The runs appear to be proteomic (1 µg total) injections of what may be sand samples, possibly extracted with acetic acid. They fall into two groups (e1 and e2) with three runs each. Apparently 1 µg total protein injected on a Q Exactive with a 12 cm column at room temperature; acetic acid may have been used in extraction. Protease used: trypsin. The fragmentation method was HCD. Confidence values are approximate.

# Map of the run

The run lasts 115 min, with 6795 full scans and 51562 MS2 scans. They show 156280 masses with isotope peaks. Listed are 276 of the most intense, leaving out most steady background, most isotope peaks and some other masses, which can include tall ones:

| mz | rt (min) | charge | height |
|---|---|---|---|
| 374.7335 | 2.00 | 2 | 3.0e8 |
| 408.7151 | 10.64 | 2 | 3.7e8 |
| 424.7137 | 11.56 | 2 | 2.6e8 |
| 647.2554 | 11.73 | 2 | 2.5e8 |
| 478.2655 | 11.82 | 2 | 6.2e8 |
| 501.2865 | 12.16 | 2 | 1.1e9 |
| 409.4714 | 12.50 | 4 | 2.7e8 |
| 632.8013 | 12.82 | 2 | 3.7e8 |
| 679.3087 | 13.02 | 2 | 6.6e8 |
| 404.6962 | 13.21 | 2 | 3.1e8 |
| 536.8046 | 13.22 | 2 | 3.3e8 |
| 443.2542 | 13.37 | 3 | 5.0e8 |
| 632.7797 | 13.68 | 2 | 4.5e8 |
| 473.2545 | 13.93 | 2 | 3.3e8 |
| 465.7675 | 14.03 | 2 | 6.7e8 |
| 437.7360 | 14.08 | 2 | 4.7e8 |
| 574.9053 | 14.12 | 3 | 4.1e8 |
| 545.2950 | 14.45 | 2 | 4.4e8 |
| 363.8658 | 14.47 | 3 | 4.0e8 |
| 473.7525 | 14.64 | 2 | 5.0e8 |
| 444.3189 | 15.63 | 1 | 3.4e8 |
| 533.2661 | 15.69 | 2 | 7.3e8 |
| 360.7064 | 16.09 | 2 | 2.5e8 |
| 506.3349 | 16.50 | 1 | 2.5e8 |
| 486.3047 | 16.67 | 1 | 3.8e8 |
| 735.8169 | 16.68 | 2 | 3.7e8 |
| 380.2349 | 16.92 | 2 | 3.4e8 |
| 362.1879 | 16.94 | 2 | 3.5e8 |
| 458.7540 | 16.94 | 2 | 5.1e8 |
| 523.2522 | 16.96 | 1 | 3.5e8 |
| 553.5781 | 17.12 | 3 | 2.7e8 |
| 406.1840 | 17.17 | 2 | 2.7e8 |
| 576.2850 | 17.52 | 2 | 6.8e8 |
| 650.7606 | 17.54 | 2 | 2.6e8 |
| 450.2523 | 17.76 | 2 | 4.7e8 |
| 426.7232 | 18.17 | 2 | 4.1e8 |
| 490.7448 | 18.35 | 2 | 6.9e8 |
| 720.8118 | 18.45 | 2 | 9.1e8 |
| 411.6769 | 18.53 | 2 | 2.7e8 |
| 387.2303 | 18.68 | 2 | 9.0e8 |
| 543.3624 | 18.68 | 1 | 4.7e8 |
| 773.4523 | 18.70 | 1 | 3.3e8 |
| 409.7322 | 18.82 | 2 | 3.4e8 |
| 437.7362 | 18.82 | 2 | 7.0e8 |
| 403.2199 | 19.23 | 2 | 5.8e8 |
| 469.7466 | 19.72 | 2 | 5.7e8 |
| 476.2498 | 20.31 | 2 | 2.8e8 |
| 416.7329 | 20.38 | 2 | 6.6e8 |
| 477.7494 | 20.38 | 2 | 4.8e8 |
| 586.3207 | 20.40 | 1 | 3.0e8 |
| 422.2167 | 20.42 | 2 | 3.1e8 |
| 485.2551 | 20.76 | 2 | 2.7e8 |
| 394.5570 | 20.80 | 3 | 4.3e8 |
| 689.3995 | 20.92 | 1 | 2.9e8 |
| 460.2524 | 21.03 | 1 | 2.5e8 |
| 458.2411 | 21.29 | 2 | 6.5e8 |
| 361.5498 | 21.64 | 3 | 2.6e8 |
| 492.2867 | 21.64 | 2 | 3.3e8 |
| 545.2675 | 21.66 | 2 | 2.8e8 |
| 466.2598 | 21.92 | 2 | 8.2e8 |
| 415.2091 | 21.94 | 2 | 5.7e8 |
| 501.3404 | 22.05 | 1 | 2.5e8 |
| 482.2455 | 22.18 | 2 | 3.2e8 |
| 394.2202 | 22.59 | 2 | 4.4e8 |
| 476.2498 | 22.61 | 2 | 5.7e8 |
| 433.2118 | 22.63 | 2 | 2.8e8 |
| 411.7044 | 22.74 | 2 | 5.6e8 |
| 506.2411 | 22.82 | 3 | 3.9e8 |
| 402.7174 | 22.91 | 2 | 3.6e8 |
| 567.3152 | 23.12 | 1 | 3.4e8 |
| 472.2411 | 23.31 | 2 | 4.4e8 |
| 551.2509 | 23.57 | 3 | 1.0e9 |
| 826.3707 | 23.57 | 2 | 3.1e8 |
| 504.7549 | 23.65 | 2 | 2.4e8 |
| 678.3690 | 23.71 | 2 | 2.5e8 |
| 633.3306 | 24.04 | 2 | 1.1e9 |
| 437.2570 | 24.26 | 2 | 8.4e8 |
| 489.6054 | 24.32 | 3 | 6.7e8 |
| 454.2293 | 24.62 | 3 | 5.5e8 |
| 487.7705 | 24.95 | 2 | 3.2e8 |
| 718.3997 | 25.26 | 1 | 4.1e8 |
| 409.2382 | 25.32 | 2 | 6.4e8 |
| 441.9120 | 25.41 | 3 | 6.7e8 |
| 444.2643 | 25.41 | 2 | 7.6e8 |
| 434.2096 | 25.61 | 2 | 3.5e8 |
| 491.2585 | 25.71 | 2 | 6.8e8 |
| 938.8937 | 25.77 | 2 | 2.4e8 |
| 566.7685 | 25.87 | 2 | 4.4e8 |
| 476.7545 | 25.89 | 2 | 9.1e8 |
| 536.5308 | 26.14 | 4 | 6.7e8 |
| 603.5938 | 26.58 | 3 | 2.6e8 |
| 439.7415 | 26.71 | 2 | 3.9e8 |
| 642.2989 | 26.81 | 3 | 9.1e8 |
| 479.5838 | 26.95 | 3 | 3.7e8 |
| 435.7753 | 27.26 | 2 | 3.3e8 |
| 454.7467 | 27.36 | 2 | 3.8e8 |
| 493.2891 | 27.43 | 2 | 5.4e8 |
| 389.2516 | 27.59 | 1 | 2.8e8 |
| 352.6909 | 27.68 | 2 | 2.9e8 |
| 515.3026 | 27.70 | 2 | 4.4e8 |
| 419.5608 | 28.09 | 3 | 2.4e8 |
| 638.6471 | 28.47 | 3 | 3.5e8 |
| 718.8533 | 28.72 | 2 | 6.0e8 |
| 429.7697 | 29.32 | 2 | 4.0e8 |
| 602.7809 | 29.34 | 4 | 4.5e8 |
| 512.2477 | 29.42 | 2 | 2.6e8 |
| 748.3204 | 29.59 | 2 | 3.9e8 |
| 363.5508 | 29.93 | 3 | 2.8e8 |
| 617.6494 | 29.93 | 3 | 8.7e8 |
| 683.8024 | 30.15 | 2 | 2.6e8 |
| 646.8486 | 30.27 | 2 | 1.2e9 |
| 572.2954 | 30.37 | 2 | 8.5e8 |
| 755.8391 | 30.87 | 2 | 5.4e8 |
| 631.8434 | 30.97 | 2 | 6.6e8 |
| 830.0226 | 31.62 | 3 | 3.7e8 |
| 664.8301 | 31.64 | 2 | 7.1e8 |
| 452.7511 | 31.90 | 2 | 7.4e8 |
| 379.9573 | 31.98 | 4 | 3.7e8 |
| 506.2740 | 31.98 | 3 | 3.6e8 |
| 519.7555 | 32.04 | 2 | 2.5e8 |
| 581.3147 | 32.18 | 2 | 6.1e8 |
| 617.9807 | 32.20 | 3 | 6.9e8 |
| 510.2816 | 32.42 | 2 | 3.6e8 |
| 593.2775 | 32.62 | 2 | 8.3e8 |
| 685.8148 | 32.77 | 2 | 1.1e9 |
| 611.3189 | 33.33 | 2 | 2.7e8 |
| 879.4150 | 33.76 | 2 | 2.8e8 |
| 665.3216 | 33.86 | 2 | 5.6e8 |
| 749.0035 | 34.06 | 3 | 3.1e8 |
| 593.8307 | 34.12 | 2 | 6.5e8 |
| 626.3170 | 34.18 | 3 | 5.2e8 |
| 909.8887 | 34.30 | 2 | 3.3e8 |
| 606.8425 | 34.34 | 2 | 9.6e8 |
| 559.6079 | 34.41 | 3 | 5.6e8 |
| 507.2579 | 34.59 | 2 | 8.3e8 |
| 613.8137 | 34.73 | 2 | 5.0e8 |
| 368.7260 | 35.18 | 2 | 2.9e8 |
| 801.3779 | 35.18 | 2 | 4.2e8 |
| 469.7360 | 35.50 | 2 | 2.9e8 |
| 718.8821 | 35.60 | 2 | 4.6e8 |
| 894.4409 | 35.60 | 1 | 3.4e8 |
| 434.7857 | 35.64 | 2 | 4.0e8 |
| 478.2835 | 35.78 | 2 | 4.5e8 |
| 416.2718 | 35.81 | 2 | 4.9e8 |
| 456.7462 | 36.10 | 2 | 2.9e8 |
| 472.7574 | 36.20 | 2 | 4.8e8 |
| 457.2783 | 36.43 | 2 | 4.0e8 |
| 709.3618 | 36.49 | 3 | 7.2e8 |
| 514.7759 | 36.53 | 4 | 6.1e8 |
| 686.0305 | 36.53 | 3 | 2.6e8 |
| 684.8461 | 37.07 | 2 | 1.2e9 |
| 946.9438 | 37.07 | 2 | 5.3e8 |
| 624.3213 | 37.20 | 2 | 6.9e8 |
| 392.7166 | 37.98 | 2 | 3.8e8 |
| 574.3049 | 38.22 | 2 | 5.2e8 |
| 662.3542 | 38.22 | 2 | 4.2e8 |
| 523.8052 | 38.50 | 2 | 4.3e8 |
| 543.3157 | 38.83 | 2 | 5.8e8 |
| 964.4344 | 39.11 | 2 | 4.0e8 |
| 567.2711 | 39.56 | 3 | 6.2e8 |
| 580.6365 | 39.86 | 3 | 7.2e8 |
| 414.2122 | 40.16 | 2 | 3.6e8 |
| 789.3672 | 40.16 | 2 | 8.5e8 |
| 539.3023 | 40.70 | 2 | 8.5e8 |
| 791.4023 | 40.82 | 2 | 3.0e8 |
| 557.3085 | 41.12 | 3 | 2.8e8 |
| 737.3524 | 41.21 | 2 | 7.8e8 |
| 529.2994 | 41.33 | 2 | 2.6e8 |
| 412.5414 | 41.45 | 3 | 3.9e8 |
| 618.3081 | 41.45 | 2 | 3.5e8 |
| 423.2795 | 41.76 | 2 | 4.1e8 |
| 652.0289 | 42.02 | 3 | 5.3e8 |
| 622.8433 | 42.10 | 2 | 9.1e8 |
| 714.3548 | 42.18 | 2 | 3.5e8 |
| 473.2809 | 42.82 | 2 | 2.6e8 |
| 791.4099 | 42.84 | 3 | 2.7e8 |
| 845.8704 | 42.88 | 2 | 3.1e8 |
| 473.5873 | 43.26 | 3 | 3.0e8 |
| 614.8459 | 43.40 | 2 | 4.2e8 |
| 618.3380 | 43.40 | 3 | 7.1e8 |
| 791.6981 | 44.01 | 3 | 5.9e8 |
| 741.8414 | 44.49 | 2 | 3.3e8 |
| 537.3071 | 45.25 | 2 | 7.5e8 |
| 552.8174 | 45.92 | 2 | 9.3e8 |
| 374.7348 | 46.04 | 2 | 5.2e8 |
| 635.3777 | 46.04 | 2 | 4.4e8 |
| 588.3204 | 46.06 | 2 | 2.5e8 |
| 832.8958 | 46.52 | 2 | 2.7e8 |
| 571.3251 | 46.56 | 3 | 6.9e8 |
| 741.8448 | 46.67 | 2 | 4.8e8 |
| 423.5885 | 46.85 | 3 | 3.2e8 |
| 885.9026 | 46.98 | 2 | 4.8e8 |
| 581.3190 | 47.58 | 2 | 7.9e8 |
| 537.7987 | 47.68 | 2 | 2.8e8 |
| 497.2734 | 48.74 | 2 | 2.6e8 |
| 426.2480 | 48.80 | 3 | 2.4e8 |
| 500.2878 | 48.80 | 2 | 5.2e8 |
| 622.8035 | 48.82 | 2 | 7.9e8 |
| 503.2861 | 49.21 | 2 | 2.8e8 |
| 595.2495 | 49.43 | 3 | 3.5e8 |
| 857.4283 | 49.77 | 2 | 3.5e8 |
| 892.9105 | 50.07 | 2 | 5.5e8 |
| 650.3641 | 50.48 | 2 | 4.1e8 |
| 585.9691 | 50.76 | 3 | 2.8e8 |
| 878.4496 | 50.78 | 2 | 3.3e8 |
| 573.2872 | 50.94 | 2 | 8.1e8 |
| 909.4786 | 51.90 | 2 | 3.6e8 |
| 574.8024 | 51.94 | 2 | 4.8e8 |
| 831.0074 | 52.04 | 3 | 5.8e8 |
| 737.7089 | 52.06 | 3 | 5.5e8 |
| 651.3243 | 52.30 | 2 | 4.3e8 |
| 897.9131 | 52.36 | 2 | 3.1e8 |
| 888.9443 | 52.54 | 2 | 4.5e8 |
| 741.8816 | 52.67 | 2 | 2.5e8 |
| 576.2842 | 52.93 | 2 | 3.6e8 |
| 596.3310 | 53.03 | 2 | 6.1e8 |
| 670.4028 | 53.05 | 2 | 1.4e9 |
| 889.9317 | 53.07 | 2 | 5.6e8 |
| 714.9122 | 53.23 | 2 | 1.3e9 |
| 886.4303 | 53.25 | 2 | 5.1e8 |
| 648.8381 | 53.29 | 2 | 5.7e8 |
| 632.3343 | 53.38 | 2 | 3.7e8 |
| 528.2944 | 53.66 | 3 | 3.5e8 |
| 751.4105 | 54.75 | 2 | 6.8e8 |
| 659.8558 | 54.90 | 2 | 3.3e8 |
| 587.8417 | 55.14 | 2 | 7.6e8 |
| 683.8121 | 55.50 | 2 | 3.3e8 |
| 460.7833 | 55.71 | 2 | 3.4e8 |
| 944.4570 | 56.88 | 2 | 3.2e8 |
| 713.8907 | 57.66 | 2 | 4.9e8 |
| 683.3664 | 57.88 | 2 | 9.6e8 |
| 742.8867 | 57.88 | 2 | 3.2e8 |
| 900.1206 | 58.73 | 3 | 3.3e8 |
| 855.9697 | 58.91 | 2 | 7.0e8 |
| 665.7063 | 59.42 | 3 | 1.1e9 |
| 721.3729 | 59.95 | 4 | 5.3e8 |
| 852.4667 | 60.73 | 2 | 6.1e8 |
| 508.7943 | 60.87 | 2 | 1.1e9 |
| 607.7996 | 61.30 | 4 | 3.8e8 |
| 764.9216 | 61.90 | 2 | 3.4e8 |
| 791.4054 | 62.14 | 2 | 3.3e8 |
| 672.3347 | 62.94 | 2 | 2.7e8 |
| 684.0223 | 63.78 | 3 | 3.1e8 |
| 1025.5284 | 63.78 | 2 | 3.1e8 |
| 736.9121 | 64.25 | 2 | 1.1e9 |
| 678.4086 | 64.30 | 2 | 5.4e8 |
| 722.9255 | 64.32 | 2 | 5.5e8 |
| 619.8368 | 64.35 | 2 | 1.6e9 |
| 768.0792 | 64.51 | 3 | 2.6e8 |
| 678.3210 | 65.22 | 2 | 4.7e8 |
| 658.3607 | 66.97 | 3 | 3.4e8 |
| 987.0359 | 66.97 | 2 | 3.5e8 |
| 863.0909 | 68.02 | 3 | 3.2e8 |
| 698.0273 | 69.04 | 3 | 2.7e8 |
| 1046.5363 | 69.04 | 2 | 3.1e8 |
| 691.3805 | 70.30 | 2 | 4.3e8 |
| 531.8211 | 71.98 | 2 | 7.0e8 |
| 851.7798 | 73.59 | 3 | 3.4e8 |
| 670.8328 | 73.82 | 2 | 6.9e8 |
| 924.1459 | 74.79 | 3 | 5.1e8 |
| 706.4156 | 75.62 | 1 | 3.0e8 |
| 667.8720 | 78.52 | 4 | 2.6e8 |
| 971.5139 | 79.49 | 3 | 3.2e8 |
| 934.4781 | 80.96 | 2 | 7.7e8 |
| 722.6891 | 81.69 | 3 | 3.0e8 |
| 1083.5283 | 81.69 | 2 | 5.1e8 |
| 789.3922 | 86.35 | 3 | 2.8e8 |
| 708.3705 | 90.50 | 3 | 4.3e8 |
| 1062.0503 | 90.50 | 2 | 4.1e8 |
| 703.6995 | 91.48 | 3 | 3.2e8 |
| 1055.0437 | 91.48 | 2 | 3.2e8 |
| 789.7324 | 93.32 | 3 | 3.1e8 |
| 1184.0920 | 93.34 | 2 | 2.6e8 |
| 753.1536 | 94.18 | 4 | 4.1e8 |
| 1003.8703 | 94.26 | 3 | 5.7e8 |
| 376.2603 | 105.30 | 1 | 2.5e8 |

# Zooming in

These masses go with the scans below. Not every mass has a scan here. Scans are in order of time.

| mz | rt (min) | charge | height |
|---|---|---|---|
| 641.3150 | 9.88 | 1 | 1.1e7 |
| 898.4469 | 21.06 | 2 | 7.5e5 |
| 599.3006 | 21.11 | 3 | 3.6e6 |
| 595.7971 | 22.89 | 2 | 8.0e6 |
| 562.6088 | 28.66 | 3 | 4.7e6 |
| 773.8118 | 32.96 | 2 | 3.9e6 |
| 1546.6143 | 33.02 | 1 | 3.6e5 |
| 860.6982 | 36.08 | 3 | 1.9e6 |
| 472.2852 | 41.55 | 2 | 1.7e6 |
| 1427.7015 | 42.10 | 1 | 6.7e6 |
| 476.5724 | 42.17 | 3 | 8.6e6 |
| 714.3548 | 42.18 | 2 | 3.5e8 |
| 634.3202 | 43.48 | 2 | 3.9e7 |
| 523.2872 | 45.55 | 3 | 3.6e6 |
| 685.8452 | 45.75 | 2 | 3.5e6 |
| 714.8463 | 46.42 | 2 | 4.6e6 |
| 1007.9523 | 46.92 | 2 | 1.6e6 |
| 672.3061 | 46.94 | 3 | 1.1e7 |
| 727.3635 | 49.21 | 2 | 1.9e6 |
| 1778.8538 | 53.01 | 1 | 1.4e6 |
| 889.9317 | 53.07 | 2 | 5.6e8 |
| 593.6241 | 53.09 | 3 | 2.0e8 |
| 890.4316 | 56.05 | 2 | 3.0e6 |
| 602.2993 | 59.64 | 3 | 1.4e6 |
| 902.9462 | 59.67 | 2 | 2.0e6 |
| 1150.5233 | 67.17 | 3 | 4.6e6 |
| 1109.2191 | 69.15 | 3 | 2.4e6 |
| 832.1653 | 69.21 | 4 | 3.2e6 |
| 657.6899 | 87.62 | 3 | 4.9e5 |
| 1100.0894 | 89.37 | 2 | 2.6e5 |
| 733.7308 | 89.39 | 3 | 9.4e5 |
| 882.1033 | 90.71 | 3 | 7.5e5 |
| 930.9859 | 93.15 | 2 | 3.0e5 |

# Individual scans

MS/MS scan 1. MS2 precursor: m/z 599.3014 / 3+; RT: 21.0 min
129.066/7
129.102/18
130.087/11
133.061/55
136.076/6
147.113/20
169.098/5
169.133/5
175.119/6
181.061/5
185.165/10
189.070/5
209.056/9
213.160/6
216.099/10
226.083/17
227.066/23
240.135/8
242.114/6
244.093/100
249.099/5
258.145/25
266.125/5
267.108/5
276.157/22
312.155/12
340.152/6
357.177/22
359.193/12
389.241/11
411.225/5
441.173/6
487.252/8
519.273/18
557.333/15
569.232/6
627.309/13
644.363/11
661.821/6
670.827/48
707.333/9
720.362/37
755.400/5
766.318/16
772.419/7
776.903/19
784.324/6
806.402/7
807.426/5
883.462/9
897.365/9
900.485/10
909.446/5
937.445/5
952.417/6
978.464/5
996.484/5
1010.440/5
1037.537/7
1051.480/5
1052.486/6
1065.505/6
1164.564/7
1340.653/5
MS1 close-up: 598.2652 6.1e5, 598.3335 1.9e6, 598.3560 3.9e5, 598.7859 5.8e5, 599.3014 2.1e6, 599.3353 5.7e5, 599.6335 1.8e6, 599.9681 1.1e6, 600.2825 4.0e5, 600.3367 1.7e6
Best candidate: DQLVSSEHQQSPAIEK (confident)
Interpreted peaks:
129.102 y1-H2O
130.087 y1-NH3
147.113 y1
169.098 internal PA
185.165 internal LV-CO
213.160 internal LV
216.099 a2
226.083 b2-H2O
227.066 b2-NH3
244.093 b2
249.099 internal EH-H2O
258.145 y2-H2O
266.125 internal HQ
267.108 internal EH
276.157 y2
340.152 b3-NH3
357.177 b3
389.241 y3
411.225 internal PAIE
441.173 internal SSEH
519.273 y9²⁺
557.333 y5
627.309 y11²⁺
644.363 y6
661.821 y12-H2O²⁺
670.827 y12²⁺
720.362 y13²⁺
755.400 y7-NH3
772.419 y7
776.903 y14²⁺
883.462 y8-NH3
900.485 y8
1037.537 y9
1340.653 y12

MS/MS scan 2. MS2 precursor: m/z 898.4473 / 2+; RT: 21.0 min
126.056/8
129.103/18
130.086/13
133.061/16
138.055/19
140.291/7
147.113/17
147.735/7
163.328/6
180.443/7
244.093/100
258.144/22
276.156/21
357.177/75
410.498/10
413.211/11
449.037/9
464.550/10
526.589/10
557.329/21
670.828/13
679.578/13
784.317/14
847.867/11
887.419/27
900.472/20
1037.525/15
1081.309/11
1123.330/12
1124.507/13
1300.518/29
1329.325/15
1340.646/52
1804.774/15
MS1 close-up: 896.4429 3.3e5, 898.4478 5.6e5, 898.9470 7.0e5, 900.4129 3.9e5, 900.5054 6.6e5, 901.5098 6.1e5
Same neutral mass as scan 1, at another charge and at about the same time. Recurring here: that scan's b2, b3, y1, y2, y5, y8, y12 and y12²⁺.
Best candidate: DQLVSSEHQQSPAIEK (confident)
Interpreted peaks:
129.103 y1-H2O
130.086 y1-NH3
147.113 y1
244.093 b2
258.144 y2-H2O
276.156 y2
357.177 b3
557.329 y5
670.828 y12²⁺
900.472 y8
1340.646 y12

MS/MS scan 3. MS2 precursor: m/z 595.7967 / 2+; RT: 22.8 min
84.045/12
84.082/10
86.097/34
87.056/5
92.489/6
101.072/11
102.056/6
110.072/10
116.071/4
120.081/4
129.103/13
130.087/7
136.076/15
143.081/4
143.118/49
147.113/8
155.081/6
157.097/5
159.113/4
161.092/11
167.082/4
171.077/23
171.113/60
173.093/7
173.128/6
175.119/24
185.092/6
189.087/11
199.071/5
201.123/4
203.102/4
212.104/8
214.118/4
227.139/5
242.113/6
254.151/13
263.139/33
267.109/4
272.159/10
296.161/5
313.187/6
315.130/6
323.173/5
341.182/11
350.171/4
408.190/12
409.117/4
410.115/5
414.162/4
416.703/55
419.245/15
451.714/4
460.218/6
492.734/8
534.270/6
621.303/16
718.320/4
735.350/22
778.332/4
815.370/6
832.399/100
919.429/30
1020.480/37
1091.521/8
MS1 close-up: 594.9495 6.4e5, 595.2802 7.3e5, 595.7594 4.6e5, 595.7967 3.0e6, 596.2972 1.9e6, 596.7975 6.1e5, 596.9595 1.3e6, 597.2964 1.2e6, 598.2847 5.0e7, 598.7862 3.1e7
Best candidate: VATSPNSDMLR (confident)
Interpreted peaks:
86.097 L/I immonium
87.056 N immonium
143.118 a2
155.081 internal AT-H2O
157.097 internal SP-CO
161.092 internal TS-CO
167.082 internal SP-H2O
171.077 internal TS-H2O
171.113 b2
173.093 internal AT
175.119 y1
185.092 internal SP
189.087 internal TS
212.104 internal PN
254.151 b3-H2O
272.159 b3
341.182 b4-H2O
408.190 y7-NH3²⁺
414.162 internal PNSD
416.703 y7²⁺
419.245 y3
460.218 y8²⁺
534.270 y4
621.303 y5
718.320 y6-NH3
735.350 y6
815.370 y7-NH3
832.399 y7
919.429 y8
1020.480 y9
1091.521 y10

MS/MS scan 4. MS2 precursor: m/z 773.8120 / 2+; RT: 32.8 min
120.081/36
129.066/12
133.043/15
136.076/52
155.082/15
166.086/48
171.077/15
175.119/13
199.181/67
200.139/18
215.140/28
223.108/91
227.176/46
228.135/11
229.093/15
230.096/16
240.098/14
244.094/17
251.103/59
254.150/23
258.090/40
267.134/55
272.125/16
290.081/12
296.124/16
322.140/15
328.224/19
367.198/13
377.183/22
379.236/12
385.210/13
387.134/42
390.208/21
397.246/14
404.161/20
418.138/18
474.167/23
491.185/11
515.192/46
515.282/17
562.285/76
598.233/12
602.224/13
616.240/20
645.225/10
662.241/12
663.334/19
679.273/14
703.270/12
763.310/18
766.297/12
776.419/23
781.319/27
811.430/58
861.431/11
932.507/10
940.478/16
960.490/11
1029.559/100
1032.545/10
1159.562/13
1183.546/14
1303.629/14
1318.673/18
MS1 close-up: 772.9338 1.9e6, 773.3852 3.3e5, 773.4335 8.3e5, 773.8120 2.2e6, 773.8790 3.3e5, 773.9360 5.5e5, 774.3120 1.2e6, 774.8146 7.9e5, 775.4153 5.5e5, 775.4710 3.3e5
Best candidate: SYANNESPC[+57.0215]EQTF (confident)
Interpreted peaks:
120.081 F immonium
133.043 C(cam) immonium
136.076 Y immonium
166.086 y1
223.108 a2
251.103 b2
267.134 y2
322.140 b3
377.183 y3-H2O
387.134 internal PC[+57.0215]E
418.138 internal C[+57.0215]EQ
474.167 internal ESPC[+57.0215]
515.192 internal PC[+57.0215]EQ
616.240 internal PC[+57.0215]EQT
662.241 b6-NH3
679.273 b6
763.310 y6-H2O
766.297 b7
781.319 y6

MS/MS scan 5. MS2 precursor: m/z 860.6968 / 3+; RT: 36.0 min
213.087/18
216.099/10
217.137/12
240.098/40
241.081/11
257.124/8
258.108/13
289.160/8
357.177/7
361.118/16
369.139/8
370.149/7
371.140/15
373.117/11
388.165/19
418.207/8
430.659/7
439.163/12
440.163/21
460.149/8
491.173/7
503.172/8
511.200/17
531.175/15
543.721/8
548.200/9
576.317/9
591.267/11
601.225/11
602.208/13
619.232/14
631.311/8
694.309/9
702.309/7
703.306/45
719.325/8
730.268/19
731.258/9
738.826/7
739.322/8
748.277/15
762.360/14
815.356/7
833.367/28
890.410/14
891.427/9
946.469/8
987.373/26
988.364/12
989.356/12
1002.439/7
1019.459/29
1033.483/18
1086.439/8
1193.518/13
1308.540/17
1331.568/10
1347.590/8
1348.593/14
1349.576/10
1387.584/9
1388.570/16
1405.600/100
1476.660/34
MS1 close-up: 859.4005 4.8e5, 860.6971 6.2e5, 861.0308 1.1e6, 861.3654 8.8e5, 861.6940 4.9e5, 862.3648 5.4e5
Best candidate: QQMC[+57.0215]AEEQVAPDC[+57.0215]SINQC[+57.0215]FHK (confident)
Interpreted peaks:
213.087 internal PD
240.098 b2-NH3
257.124 b2
258.108 internal EQ
357.177 internal EQV
361.118 internal C[+57.0215]AE
370.149 b3-H2O
371.140 b3-NH3
373.117 internal PDC[+57.0215]
388.165 b3
460.149 internal PDC[+57.0215]S
491.173 internal QMC[+57.0215]A
531.175 b4-NH3
548.200 b4
591.267 y4
601.225 b5-H2O
602.208 b5-NH3
619.232 b5
694.309 y11-H2O²⁺
702.309 y5-NH3
703.306 y11²⁺
719.325 y5
730.268 b6-H2O
731.258 b6-NH3
738.826 y12²⁺
739.322 y12²⁺ isotope
748.277 b6
833.367 y6
946.469 y7
987.373 b8-H2O
988.364 b8-NH3
1033.483 y8
1086.439 b9-H2O
1193.518 y9
1308.540 y10
1387.584 b12
1388.570 y11-NH3
1405.600 y11
1476.660 y12

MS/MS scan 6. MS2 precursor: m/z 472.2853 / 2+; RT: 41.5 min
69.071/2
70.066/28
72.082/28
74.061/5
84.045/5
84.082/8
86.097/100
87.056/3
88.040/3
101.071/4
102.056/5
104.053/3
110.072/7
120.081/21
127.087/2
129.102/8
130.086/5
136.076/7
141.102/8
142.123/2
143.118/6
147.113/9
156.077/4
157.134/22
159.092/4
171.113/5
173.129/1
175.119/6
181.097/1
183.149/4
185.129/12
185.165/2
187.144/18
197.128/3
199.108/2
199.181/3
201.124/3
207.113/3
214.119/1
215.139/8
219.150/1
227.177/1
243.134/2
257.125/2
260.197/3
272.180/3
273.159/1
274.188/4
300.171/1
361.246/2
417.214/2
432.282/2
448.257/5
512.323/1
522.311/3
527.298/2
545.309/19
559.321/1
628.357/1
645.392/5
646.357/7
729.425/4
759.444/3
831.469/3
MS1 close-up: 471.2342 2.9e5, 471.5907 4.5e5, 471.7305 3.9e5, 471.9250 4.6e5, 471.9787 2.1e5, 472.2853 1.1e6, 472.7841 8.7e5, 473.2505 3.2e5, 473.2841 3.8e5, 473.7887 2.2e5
Best candidate: ALITPPGFK (confident)
Interpreted peaks:
70.066 P immonium
74.061 T immonium
84.082 K-NH3 immonium
86.097 L/I immonium
120.081 F immonium
129.102 y1-H2O
130.086 y1-NH3
147.113 y1
157.134 a2
171.113 internal TP-CO
181.097 internal TP-H2O
185.129 b2
187.144 internal IT-CO
197.128 internal IT-H2O
199.108 internal TP
199.181 internal LI-CO
215.139 internal IT
227.177 internal LI
273.159 y5²⁺
448.257 y4
545.309 y5
646.357 y6
759.444 y7
Looks chimeric with: IWNVATLK, charge 2, m/z 472.78; its peaks: y2 260.197, b2 300.171, y3 361.246, y4 432.282, y6 645.392, y7 831.469

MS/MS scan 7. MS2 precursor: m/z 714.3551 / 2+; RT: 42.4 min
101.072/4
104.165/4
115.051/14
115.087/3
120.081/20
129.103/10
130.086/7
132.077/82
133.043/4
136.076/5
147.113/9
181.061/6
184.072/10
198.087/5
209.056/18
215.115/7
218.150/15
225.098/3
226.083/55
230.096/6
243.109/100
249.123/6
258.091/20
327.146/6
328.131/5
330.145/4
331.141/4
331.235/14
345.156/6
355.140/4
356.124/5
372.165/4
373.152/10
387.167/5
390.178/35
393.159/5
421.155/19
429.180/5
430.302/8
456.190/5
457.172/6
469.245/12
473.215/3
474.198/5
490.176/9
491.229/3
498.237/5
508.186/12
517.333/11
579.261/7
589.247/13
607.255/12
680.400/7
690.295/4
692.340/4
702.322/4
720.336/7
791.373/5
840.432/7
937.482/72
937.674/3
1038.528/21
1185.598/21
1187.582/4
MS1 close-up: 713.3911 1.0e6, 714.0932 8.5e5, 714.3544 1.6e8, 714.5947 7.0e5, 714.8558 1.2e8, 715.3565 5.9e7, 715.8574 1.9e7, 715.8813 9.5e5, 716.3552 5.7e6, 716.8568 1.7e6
Best candidate: NQFTPC[+57.0215]YSVLAK (confident)
Interpreted peaks:
101.072 Q immonium
120.081 F immonium
129.103 y1-H2O
130.086 y1-NH3
133.043 C(cam) immonium
136.076 Y immonium
147.113 y1
215.115 a2
218.150 y2
225.098 b2-H2O
226.083 b2-NH3
230.096 internal PC[+57.0215]-CO
243.109 b2
249.123 internal FT
258.091 internal PC[+57.0215]
331.235 y3
372.165 b3-H2O
373.152 b3-NH3
390.178 b3
421.155 internal PC[+57.0215]Y
430.302 y4
469.245 y8²⁺
473.215 b4-H2O
474.198 b4-NH3
491.229 b4
508.186 internal PC[+57.0215]YS
517.333 y5
607.255 internal PC[+57.0215]YSV
680.400 y6
720.336 internal PC[+57.0215]YSVL
840.432 y7
937.482 y8
1038.528 y9
1185.598 y10

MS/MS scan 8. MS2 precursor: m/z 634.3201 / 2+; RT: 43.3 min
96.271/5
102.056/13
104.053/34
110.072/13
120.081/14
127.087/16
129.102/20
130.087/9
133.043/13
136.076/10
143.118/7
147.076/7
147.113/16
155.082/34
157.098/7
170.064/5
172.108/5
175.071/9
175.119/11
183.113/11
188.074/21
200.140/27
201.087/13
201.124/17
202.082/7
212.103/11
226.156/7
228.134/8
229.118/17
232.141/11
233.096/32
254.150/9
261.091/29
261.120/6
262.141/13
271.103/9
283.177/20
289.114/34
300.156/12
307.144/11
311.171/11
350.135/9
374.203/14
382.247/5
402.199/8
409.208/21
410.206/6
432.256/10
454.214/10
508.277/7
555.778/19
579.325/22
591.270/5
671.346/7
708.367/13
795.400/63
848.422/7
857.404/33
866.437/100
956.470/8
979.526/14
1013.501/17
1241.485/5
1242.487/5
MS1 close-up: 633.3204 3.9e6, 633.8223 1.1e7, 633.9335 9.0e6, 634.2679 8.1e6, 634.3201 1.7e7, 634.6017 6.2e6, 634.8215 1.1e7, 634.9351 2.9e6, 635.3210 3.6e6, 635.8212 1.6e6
Best candidate: SSNIASEFSIGR (confident)
Interpreted peaks:
102.056 E immonium
120.081 F immonium
147.076 a2
175.071 b2
175.119 y1
232.141 y2
261.120 a3
271.103 b3-H2O
289.114 b3
374.203 a4
402.199 b4
432.256 y4
579.325 y5
708.367 y6
795.400 y7
848.422 y8-H2O
866.437 y8
979.526 y9

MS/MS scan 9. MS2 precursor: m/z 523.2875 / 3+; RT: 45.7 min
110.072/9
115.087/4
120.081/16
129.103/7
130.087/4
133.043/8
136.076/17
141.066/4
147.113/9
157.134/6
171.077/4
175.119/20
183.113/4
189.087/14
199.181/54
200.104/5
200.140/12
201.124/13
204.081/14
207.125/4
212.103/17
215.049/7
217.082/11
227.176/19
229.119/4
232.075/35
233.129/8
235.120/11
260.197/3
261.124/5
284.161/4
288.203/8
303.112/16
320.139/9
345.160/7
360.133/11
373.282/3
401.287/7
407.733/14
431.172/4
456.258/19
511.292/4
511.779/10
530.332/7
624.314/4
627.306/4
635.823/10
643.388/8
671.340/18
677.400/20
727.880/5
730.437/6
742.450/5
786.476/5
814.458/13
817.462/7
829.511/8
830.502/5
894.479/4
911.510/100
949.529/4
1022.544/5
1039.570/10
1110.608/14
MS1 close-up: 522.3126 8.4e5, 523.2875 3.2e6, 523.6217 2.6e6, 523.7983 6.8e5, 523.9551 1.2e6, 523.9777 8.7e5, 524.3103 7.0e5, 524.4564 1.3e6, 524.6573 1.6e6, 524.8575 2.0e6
Best candidate: ILAC[+57.0215]AQPHFELIR (confident)
Interpreted peaks:
110.072 H immonium
120.081 F immonium
133.043 C(cam) immonium
175.119 y1
199.181 a2
200.104 internal AQ
204.081 internal AC[+57.0215]-CO
207.125 internal PH-CO
227.176 b2
232.075 internal AC[+57.0215]
235.120 internal PH
288.203 y2
303.112 internal AC[+57.0215]A
345.160 internal LAC[+57.0215]
360.133 internal C[+57.0215]AQ
401.287 y3
407.733 y6²⁺
431.172 internal AC[+57.0215]AQ
456.258 y7²⁺
511.779 y8-NH3²⁺
530.332 y4
624.314 internal PHFEL
627.306 y10-NH3²⁺
635.823 y10²⁺
671.340 y11²⁺
677.400 y5
727.880 y12²⁺
814.458 y6
894.479 y7-NH3
911.510 y7
1022.544 y8-NH3
1039.570 y8
1110.608 y9

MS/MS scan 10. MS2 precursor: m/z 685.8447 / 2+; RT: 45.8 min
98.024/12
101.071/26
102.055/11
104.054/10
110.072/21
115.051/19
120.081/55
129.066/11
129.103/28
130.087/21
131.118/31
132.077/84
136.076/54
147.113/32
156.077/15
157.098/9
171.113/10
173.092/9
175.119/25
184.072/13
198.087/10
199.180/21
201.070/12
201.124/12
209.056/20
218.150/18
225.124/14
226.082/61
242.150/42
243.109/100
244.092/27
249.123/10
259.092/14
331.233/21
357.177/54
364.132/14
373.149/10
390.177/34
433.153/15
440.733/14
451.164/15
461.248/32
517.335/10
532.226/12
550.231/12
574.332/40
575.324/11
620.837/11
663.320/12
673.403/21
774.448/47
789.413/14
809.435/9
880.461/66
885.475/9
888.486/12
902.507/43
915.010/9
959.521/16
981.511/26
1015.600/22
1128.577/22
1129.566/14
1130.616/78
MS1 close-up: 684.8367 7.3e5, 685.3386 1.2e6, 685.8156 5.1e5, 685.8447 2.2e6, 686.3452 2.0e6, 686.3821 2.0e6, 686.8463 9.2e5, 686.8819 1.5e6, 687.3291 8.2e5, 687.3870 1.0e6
Against scan 7, this peptide measures about 57.02 Da lighter. Recurring here: that scan's b2, b3, y1, y2, y3 and y5. Moved by the same mass, divided by the ion's charge: scan 7's y8 to 880.461, y8²⁺ to 440.733, y9 to 981.511, y10 to 1128.577.
Best candidate: NQFTPCYSVLAK (confident)
Interpreted peaks:
101.071 Q immonium
120.081 F immonium
129.103 y1-H2O
130.087 y1-NH3
136.076 Y immonium
147.113 y1
201.124 y2-NH3
218.150 y2
226.082 b2-NH3
243.109 b2
331.233 y3
364.132 internal PCY
373.149 b3-NH3
390.177 b3
440.733 y8²⁺
451.164 internal PCYS
517.335 y5
550.231 internal PCYSV
663.320 internal PCYSVL
880.461 y8
981.511 y9
1128.577 y10

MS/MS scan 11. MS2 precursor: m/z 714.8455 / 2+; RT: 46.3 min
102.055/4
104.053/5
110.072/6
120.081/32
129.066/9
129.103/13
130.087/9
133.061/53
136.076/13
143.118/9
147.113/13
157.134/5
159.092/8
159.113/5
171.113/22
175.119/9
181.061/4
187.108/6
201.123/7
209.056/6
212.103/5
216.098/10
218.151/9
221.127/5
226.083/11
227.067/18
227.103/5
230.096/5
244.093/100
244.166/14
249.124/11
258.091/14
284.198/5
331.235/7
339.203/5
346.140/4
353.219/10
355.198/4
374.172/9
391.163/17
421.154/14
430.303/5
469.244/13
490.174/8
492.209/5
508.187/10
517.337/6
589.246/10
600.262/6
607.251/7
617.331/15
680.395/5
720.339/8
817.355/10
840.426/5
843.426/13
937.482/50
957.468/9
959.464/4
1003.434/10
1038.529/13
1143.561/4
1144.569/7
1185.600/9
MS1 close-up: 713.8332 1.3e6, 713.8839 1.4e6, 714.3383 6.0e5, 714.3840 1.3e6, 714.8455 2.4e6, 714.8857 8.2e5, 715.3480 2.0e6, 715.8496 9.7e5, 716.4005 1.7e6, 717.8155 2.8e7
Compared with scan 7, this peptide measures about 0.98 Da heavier. Shared peaks include that scan's y4, y5, y6, y7, y8, y8²⁺, y9 and y10. Shifted by that mass: that scan's b2 to 244.093, b3 to 391.163, b4 to 492.209.
Best candidate: N[+0.9840]QFTPC[+57.0215]YSVLAK (probable); else NQ[+0.9840]FTPC[+57.0215]YSVLAK (unlikely)
Interpreted peaks, taking the likeliest candidate:
120.081 F immonium
129.103 y1-H2O
130.087 y1-NH3
136.076 Y immonium
147.113 y1
159.113 internal SV-CO
187.108 internal SV
201.123 y2-NH3
216.098 a2
218.151 y2
221.127 internal FT-CO
226.083 b2-H2O
227.067 b2-NH3
230.096 internal PC[+57.0215]-CO
244.093 b2
249.124 internal FT
258.091 internal PC[+57.0215]
284.198 internal VLA
331.235 y3
391.163 b3
421.154 internal PC[+57.0215]Y
430.303 y4
469.244 y8²⁺
492.209 b4
508.187 internal PC[+57.0215]YS
517.337 y5
607.251 internal PC[+57.0215]YSV
680.395 y6
720.339 internal PC[+57.0215]YSVL
840.426 y7
937.482 y8
1038.529 y9
1185.600 y10

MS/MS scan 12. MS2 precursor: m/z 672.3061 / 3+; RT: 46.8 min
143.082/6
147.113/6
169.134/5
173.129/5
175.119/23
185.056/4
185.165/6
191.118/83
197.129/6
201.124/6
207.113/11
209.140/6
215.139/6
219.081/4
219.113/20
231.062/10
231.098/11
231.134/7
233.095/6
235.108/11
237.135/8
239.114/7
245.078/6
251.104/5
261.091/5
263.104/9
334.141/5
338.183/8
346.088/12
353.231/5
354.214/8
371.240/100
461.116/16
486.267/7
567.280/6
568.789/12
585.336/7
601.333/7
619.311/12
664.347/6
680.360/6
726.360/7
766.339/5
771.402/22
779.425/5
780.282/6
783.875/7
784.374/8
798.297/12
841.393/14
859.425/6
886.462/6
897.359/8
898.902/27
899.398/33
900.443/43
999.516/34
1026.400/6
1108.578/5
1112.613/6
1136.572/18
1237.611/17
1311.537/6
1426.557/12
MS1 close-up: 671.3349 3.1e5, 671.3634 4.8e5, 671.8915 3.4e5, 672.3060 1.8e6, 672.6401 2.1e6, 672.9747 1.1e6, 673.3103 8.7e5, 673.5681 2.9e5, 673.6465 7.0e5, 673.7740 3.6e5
Best candidate: AFDDDDVTHVEGEVDPVR (confident)
Interpreted peaks:
169.134 internal PV-CO
173.129 internal VT-CO
175.119 y1
191.118 a2
197.129 internal PV
201.124 internal VT
209.140 internal HV-CO
219.113 b2
231.062 internal DD
235.108 internal FD-CO
237.135 internal HV
239.114 internal TH
263.104 internal FD
334.141 b3
338.183 internal VTH
346.088 internal DDD
353.231 y3-H2O
354.214 y3-NH3
371.240 y3
461.116 internal DDDD
486.267 y4
568.789 y10²⁺
585.336 y5
619.311 y11²⁺
726.360 y13²⁺
771.402 y7
783.875 y14²⁺
784.374 y14²⁺ isotope
841.393 y15²⁺
898.902 y16²⁺
899.398 y16²⁺ isotope
900.443 y8
999.516 y9
1136.572 y10
1237.611 y11

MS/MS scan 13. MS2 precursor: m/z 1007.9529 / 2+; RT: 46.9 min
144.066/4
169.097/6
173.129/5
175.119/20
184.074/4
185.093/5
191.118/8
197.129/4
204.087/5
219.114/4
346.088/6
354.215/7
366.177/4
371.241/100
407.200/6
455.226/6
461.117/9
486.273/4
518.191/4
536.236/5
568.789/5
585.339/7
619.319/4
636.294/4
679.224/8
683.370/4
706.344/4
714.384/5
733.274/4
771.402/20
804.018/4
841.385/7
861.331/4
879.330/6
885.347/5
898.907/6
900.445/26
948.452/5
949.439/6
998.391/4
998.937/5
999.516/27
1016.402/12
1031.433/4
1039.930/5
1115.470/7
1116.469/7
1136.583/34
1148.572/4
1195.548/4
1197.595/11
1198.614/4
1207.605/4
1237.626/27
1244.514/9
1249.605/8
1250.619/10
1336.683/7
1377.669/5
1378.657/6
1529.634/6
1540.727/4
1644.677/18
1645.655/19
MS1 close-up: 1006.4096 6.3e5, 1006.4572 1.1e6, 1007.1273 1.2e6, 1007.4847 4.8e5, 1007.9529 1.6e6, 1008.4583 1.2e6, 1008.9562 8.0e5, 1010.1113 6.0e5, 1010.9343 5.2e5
The same neutral mass as scan 12, at another charge and at about the same time. Recurring here: scan 12's y8, y9, y10, y10²⁺, y11, y11²⁺, y15²⁺ and y16²⁺.
Best candidate: AFDDDDVTHVEGEVDPVR (confident)
Interpreted peaks:
175.119 y1
191.118 a2
197.129 internal PV
219.114 b2
346.088 internal DDD
354.215 y3-NH3
366.177 internal HVE
371.241 y3
461.117 internal DDDD
486.273 y4
568.789 y10²⁺
585.339 y5
619.319 y11²⁺
679.224 b6
714.384 y6
771.402 y7
841.385 y15²⁺
861.331 b8-H2O
879.330 b8
898.907 y16²⁺
900.445 y8
998.391 b9-H2O
999.516 y9
1016.402 b9
1115.470 b10
1116.469 b10 isotope
1136.583 y10
1237.626 y11
1244.514 b11
1336.683 y12
1529.634 b14
1644.677 b15
Looks chimeric with: SLNSAYQTSLNQGLEMEK, charge 2, m/z 1006.98; its peaks: y3 407.200, y6 706.344, y8 948.452, y10 1148.572, y12 1377.669

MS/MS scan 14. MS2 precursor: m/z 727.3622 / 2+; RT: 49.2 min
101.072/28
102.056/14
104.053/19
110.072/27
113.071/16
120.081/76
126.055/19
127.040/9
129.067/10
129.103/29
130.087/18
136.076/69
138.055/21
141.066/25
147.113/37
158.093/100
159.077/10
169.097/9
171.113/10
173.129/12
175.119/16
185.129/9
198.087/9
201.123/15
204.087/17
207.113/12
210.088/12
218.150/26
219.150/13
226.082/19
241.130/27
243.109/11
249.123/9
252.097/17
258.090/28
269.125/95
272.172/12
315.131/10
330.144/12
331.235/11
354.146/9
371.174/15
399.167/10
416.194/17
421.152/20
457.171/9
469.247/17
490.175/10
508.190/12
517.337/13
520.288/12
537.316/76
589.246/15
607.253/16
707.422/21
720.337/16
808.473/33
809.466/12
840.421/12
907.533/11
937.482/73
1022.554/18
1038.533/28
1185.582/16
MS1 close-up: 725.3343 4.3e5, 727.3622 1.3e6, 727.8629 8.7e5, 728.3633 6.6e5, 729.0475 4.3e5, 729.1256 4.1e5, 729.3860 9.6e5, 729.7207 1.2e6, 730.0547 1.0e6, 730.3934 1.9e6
Against scan 7, this peptide measures about 26.01 Da heavier. Shared peaks include that scan's y1, y2, y3, y5, y7, y8, y8²⁺ and y9. Shifted by that mass: that scan's b2 to 269.125, b3 to 416.194.
Best candidate: [+26.0157]-NQFTPC[+57.0215]YSVLAK (likely)
Interpreted peaks:
101.072 Q immonium
113.071 a1
120.081 F immonium
129.103 y1-H2O
130.087 y1-NH3
136.076 Y immonium
141.066 b1
147.113 y1
185.129 internal LA
201.123 y2-NH3
218.150 y2
241.130 a2
249.123 internal FT
252.097 b2-NH3
258.090 internal PC[+57.0215]
269.125 b2
331.235 y3
399.167 b3-NH3
416.194 b3
421.152 internal PC[+57.0215]Y
469.247 y8²⁺
508.190 internal PC[+57.0215]YS
517.337 y5
607.253 internal PC[+57.0215]YSV
720.337 internal PC[+57.0215]YSVL
840.421 y7
937.482 y8
1038.533 y9

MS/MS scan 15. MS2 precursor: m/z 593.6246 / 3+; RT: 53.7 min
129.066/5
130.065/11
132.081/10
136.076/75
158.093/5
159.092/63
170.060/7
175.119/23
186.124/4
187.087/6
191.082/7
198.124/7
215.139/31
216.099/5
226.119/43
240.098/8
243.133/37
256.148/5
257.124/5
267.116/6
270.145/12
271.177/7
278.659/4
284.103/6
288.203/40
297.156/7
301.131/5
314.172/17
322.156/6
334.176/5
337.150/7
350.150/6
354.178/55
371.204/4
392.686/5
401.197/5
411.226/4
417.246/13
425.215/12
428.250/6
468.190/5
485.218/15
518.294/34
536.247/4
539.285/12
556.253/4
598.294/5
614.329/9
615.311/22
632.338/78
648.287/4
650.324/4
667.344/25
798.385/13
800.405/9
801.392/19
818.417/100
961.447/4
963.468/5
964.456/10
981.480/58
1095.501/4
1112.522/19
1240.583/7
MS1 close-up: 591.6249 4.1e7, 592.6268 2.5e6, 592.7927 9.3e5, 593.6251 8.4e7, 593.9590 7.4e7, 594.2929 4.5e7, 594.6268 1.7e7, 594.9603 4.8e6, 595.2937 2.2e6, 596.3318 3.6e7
Best candidate: LEAPQQMYWNTELR (confident)
Interpreted peaks:
136.076 Y immonium
158.093 y1-NH3
159.092 W immonium
175.119 y1
198.124 internal PQ-CO
215.139 a2
216.099 internal NT
226.119 internal PQ
243.133 b2
257.124 internal QQ
271.177 y2-NH3
288.203 y2
297.156 internal APQ
301.131 internal WN
314.172 b3
322.156 internal YW-CO
350.150 internal YW
354.178 internal PQQ
401.197 y6-NH3²⁺
411.226 b4
417.246 y3
425.215 internal APQQ
485.218 internal PQQM
518.294 y4
539.285 b5
614.329 y5-H2O
615.311 y5-NH3
632.338 y5
667.344 b6
798.385 b7
800.405 y6-H2O
801.392 y6-NH3
818.417 y6
961.447 b8
963.468 y7-H2O
964.456 y7-NH3
981.480 y7
1095.501 y8-NH3
1112.522 y8
1240.583 y9

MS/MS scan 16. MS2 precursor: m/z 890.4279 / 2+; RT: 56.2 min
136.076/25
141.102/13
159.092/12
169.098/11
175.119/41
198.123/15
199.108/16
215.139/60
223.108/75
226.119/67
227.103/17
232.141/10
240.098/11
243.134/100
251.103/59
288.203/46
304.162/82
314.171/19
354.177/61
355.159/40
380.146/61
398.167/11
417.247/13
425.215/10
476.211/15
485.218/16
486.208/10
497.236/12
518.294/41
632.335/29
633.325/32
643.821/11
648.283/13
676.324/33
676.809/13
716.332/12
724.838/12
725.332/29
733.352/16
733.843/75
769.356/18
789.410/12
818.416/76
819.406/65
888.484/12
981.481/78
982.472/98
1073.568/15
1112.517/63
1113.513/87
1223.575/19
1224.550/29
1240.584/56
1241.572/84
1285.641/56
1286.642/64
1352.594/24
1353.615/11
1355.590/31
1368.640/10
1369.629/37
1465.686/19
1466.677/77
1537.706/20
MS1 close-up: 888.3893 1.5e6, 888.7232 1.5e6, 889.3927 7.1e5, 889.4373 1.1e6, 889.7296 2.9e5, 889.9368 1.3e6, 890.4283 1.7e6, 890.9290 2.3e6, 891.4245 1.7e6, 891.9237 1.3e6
Compared with scan 15, this peptide measures about 0.99 Da heavier. Shared peaks include scan 15's b2, b3, y1, y2, y3 and y4. Moved by the same mass: that scan's y5 to 633.325, y6 to 819.406, y7 to 982.472, y8 to 1113.513, y9 to 1241.572.
Best candidate: LEAPQQMYWN[+0.9840]TELR (possible); else LEAPQ[+0.9840]QMYWNTELR (unlikely); else LEAPQQ[+0.9840]MYWNTELR (unlikely)
Interpreted peaks, taking the likeliest candidate:
136.076 Y immonium
141.102 internal AP-CO
159.092 W immonium
169.098 internal AP
175.119 y1
198.123 internal PQ-CO
215.139 a2
226.119 internal PQ
243.134 b2
288.203 y2
314.171 b3
354.177 internal PQQ
417.247 y3
425.215 internal APQQ
485.218 internal PQQM
518.294 y4
633.325 y5
648.283 internal PQQMY
676.809 y10-NH3²⁺
724.838 y11-H2O²⁺
725.332 y11-NH3²⁺
733.843 y11²⁺
769.356 y12²⁺
819.406 y6
982.472 y7
1113.513 y8
1223.575 y9-H2O
1224.550 y9-NH3
1241.572 y9
1352.594 y10-NH3
1369.629 y10
1466.677 y11
1537.706 y12

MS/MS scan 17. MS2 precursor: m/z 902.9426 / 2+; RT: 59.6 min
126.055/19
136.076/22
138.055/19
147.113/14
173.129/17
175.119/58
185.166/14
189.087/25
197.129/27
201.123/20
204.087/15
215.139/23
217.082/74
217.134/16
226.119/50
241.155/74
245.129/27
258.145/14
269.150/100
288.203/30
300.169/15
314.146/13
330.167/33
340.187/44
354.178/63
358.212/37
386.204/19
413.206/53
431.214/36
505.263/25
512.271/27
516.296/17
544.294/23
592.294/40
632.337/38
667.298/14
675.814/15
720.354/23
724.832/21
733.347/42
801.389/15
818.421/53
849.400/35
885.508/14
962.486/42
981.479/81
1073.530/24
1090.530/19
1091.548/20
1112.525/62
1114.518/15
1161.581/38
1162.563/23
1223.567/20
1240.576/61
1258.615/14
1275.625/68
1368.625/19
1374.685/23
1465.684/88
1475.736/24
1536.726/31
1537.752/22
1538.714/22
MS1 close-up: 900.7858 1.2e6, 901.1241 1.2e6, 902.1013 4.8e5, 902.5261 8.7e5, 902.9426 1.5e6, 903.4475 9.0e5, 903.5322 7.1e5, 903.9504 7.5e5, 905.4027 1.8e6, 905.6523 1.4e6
Compared with scan 15, this peptide measures about 26.02 Da heavier. Shared peaks include that scan's y1, y2, y5, y6, y7, y8 and y9. Shifted by that mass: scan 15's b2 to 269.150, b3 to 340.187.
Best candidate: [+26.0157]-LEAPQQMYWNTELR (probable)
Interpreted peaks:
136.076 Y immonium
175.119 y1
226.119 internal PQ
241.155 a2
269.150 b2
288.203 y2
340.187 b3
354.178 internal PQQ
632.337 y5
675.814 y10-H2O²⁺
724.832 y11-NH3²⁺
733.347 y11²⁺
801.389 y6-NH3
818.421 y6
981.479 y7
1112.525 y8
1223.567 y9-NH3
1240.576 y9
1368.625 y10
1465.684 y11
1536.726 y12

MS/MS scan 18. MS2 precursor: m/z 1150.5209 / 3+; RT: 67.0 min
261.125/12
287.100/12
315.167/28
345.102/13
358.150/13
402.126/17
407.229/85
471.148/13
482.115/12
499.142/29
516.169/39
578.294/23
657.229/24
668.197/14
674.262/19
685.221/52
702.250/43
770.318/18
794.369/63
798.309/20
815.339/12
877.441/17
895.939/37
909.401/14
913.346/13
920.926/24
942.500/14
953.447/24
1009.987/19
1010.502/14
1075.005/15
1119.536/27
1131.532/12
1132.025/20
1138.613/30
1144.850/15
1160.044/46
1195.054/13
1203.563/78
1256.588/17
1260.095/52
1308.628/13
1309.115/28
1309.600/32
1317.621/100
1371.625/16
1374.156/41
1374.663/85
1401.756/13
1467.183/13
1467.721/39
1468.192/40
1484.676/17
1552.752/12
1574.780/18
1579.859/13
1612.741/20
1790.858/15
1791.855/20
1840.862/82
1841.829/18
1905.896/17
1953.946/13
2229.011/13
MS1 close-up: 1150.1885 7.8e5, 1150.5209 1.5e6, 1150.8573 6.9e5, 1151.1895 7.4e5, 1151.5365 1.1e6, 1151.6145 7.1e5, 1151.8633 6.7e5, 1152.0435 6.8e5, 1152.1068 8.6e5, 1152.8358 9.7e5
Best candidate: NDDGNWIDLSGNEIDTDELGRPLDSEGNPYK with an M+1 precursor (confident)
Interpreted peaks:
261.125 internal PY
287.100 internal DGN
345.102 b3
358.150 internal GNW
402.126 b4
407.229 y3
499.142 b5-NH3
516.169 b5
578.294 y5
685.221 b6-NH3
702.250 b6
794.369 y7
798.309 b7-NH3
815.339 b7
895.939 y16²⁺
909.401 y8
953.447 y17²⁺
1009.987 y18²⁺
1119.536 y10
1131.532 y20²⁺
1132.025 y20²⁺ isotope
1160.044 y21²⁺
1195.054 y22-NH3²⁺
1203.563 y22²⁺
1260.095 y23²⁺
1309.115 y24-NH3²⁺
1317.621 y24²⁺
1371.625 b25²⁺
1374.156 y25²⁺
1374.663 y25²⁺ isotope
1467.183 y26²⁺
1574.780 y14
1790.858 y16
1791.855 y16 isotope
1905.896 y17

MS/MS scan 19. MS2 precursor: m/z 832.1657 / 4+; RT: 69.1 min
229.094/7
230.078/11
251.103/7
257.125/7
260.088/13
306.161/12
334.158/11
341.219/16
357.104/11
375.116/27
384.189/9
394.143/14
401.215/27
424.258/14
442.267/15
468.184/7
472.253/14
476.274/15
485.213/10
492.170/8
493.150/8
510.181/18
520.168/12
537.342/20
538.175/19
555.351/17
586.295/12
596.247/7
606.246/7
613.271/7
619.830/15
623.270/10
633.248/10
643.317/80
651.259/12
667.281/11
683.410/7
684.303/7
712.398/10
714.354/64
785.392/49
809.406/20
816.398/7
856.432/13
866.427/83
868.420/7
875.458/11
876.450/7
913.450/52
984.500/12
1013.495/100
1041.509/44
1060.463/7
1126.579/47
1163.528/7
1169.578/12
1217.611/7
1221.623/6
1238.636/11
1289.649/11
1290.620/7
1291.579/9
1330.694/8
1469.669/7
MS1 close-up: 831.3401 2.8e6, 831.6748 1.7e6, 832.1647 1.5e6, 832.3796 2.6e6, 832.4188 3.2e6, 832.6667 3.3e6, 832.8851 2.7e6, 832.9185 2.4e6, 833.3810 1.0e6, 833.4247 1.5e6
Best candidate: LVQTIQNNQQAFMDLLNGGAQGAGAAAGNAPER (confident)
Interpreted peaks:
229.094 internal NN
257.125 internal QQ
341.219 b3
384.189 y3-NH3
394.143 internal FMD
401.215 y3
424.258 b4-H2O
442.267 b4
472.253 y4
485.213 internal QNNQ
537.342 b5-H2O
555.351 b5
586.295 y5
643.317 y6
683.410 b6
714.354 y7
785.392 y8
856.432 y9
913.450 y10
1041.509 y12
1169.578 y13
1221.623 b11-NH3
Looks chimeric with: SGDDYLFGGFESLEK, charge 2, m/z 832.38; its peaks: b3 260.088, b4 375.116, y4 476.274, b5 538.175, b6 651.259, y7 809.406, y8 866.427, y9 1013.495, y10 1126.579, y11 1289.649

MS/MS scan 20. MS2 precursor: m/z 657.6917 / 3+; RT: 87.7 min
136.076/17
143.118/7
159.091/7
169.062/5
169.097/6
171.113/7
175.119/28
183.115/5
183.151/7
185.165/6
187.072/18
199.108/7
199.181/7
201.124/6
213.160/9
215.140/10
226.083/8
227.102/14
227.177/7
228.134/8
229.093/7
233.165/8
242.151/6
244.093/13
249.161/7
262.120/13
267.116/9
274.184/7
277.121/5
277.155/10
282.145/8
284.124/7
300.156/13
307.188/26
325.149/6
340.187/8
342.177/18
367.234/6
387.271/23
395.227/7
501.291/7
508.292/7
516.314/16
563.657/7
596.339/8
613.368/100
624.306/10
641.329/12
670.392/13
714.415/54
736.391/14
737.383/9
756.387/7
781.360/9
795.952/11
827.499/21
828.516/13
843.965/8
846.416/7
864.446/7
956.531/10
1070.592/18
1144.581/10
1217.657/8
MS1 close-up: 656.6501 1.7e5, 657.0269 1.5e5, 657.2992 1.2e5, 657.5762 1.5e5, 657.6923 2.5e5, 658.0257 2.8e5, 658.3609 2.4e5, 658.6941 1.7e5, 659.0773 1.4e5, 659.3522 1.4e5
Best candidate: EGIINNLFNELTPEIVR (confident)
Interpreted peaks:
143.118 internal GI-CO
169.062 b2-H2O
171.113 internal GI
175.119 y1
185.165 internal IV-CO
187.072 b2
199.108 internal TP
199.181 internal II-CO
213.160 internal IV
215.140 internal LT
226.083 internal NE-H2O
227.102 internal PE
227.177 internal II
228.134 internal IN
229.093 internal NN
244.093 internal NE
262.120 internal FN
274.184 y2
282.145 b3-H2O
300.156 b3
307.188 y5²⁺
340.187 internal PEI
342.177 internal INN
387.271 y3
395.227 b4-H2O
516.314 y4
596.339 y5-NH3
613.368 y5
624.306 b6-NH3
641.329 b6
714.415 y6
736.391 b7-H2O
737.383 b7-NH3
827.499 y7
956.531 y8
1070.592 y9
1144.581 b10
1217.657 y10

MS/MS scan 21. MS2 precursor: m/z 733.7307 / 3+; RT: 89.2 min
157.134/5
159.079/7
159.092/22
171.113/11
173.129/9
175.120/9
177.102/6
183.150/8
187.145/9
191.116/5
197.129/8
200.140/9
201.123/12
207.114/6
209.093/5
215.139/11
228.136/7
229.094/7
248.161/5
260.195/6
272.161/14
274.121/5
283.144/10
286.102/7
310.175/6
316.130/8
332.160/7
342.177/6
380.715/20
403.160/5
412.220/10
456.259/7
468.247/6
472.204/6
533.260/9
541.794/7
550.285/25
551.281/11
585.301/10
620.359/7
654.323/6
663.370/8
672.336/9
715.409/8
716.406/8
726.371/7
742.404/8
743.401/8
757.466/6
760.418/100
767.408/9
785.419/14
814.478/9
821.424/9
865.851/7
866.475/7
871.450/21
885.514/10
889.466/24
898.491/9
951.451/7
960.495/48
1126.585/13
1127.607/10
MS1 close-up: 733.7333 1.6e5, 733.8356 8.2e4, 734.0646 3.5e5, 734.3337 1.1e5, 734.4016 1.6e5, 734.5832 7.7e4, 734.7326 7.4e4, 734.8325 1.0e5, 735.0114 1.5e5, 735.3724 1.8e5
Best candidate: IGVWESLLNNLAEPLSNTTK (confident)
Interpreted peaks:
159.092 W immonium
171.113 b2
173.129 internal SL-CO
200.140 internal LN-CO
201.123 internal SL
228.136 internal LN
229.094 internal NN
248.161 y2
316.130 internal WE
342.177 internal LNN
380.715 y7²⁺
403.160 internal WES
412.220 internal PLSN
456.259 b4
533.260 y5-NH3
550.285 y5
585.301 b5
654.323 b6-H2O
663.370 y6
672.336 b6
742.404 y7-H2O
743.401 y7-NH3
760.418 y7
767.408 b7-H2O
785.419 b7
871.450 y8-H2O
889.466 y8
898.491 b8
960.495 y9
1126.585 b10

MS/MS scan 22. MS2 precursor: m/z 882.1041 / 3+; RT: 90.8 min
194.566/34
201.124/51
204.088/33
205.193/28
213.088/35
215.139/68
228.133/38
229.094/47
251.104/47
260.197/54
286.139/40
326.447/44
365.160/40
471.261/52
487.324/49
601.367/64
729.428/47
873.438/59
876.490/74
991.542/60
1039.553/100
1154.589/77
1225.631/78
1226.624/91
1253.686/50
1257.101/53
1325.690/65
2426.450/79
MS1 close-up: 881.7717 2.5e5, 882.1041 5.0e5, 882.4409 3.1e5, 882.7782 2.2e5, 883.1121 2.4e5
Best candidate: GLTNYNEVADELVADYFQNNLIK with an M+1 precursor (likely); else GLTNYN[+0.9840]EVADELVADYFQNNLIK (unlikely); else GLTN[+0.9840]YNEVADELVADYFQNNLIK (unlikely)
Interpreted peaks, taking the likeliest candidate:
260.197 y2
286.139 internal VAD
487.324 y4
601.367 y5
729.428 y6
876.490 y7
1039.553 y8
1154.589 y9
1225.631 y10
1226.624 y10 isotope

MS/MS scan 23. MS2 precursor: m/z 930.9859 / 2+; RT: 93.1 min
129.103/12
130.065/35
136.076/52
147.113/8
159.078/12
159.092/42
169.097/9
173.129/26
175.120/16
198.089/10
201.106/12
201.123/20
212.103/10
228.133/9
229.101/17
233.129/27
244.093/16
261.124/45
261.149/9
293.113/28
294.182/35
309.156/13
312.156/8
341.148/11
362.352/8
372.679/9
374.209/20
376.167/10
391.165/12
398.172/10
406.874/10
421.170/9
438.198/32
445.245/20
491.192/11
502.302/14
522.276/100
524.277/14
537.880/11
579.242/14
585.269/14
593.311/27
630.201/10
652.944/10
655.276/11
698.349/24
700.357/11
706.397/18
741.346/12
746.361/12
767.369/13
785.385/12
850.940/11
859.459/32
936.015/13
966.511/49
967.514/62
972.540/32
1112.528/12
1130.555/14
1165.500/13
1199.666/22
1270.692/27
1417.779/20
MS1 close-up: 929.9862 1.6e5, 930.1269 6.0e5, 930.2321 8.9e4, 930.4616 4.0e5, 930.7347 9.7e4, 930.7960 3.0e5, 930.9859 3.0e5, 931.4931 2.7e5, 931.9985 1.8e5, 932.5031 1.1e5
Best candidate: SIDQFANLILEDVVER (probable)
Interpreted peaks:
173.129 a2
175.120 y1
201.123 b2
502.302 y4
746.361 y6
859.459 y7
972.540 y8
1199.666 y10
1270.692 y11
1417.779 y12

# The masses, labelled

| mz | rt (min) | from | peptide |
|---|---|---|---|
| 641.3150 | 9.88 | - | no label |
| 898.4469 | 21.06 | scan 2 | DQLVSSEHQQSPAIEK |
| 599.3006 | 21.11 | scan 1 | DQLVSSEHQQSPAIEK |
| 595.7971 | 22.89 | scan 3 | VATSPNSDMLR |
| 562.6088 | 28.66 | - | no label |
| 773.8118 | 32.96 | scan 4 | SYANNESPC[+57.0215]EQTF |
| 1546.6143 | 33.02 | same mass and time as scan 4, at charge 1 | SYANNESPC[+57.0215]EQTF |
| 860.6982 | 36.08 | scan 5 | QQMC[+57.0215]AEEQVAPDC[+57.0215]SINQC[+57.0215]FHK |
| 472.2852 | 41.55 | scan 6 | ALITPPGFK |
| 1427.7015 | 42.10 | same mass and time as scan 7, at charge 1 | NQFTPC[+57.0215]YSVLAK |
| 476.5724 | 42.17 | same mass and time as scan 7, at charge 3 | NQFTPC[+57.0215]YSVLAK |
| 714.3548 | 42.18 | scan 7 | NQFTPC[+57.0215]YSVLAK |
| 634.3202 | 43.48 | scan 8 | SSNIASEFSIGR |
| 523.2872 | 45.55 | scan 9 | ILAC[+57.0215]AQPHFELIR |
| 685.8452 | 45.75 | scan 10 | NQFTPCYSVLAK |
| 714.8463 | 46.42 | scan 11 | N[+0.9840]QFTPC[+57.0215]YSVLAK (site uncertain) |
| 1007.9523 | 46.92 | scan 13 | AFDDDDVTHVEGEVDPVR |
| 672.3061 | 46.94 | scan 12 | AFDDDDVTHVEGEVDPVR |
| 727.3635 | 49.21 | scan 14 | [+26.0157]-NQFTPC[+57.0215]YSVLAK (uncertain) |
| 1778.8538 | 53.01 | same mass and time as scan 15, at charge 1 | LEAPQQMYWNTELR |
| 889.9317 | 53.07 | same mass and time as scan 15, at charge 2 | LEAPQQMYWNTELR |
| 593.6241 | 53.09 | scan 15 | LEAPQQMYWNTELR |
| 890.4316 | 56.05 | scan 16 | LEAPQQMYWN[+0.9840]TELR (site uncertain) |
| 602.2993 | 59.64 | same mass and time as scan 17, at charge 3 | [+26.0157]-LEAPQQMYWNTELR |
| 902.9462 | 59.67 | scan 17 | [+26.0157]-LEAPQQMYWNTELR |
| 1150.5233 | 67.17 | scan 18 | NDDGNWIDLSGNEIDTDELGRPLDSEGNPYK with an M+1 precursor |
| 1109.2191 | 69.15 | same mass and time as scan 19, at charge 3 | LVQTIQNNQQAFMDLLNGGAQGAGAAAGNAPER |
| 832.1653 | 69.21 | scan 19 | LVQTIQNNQQAFMDLLNGGAQGAGAAAGNAPER |
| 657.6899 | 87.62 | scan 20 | EGIINNLFNELTPEIVR |
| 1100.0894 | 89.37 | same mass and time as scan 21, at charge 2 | IGVWESLLNNLAEPLSNTTK |
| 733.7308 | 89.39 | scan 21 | IGVWESLLNNLAEPLSNTTK |
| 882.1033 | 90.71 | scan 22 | GLTNYNEVADELVADYFQNNLIK with an M+1 precursor (uncertain) |
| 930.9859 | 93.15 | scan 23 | SIDQFANLILEDVVER |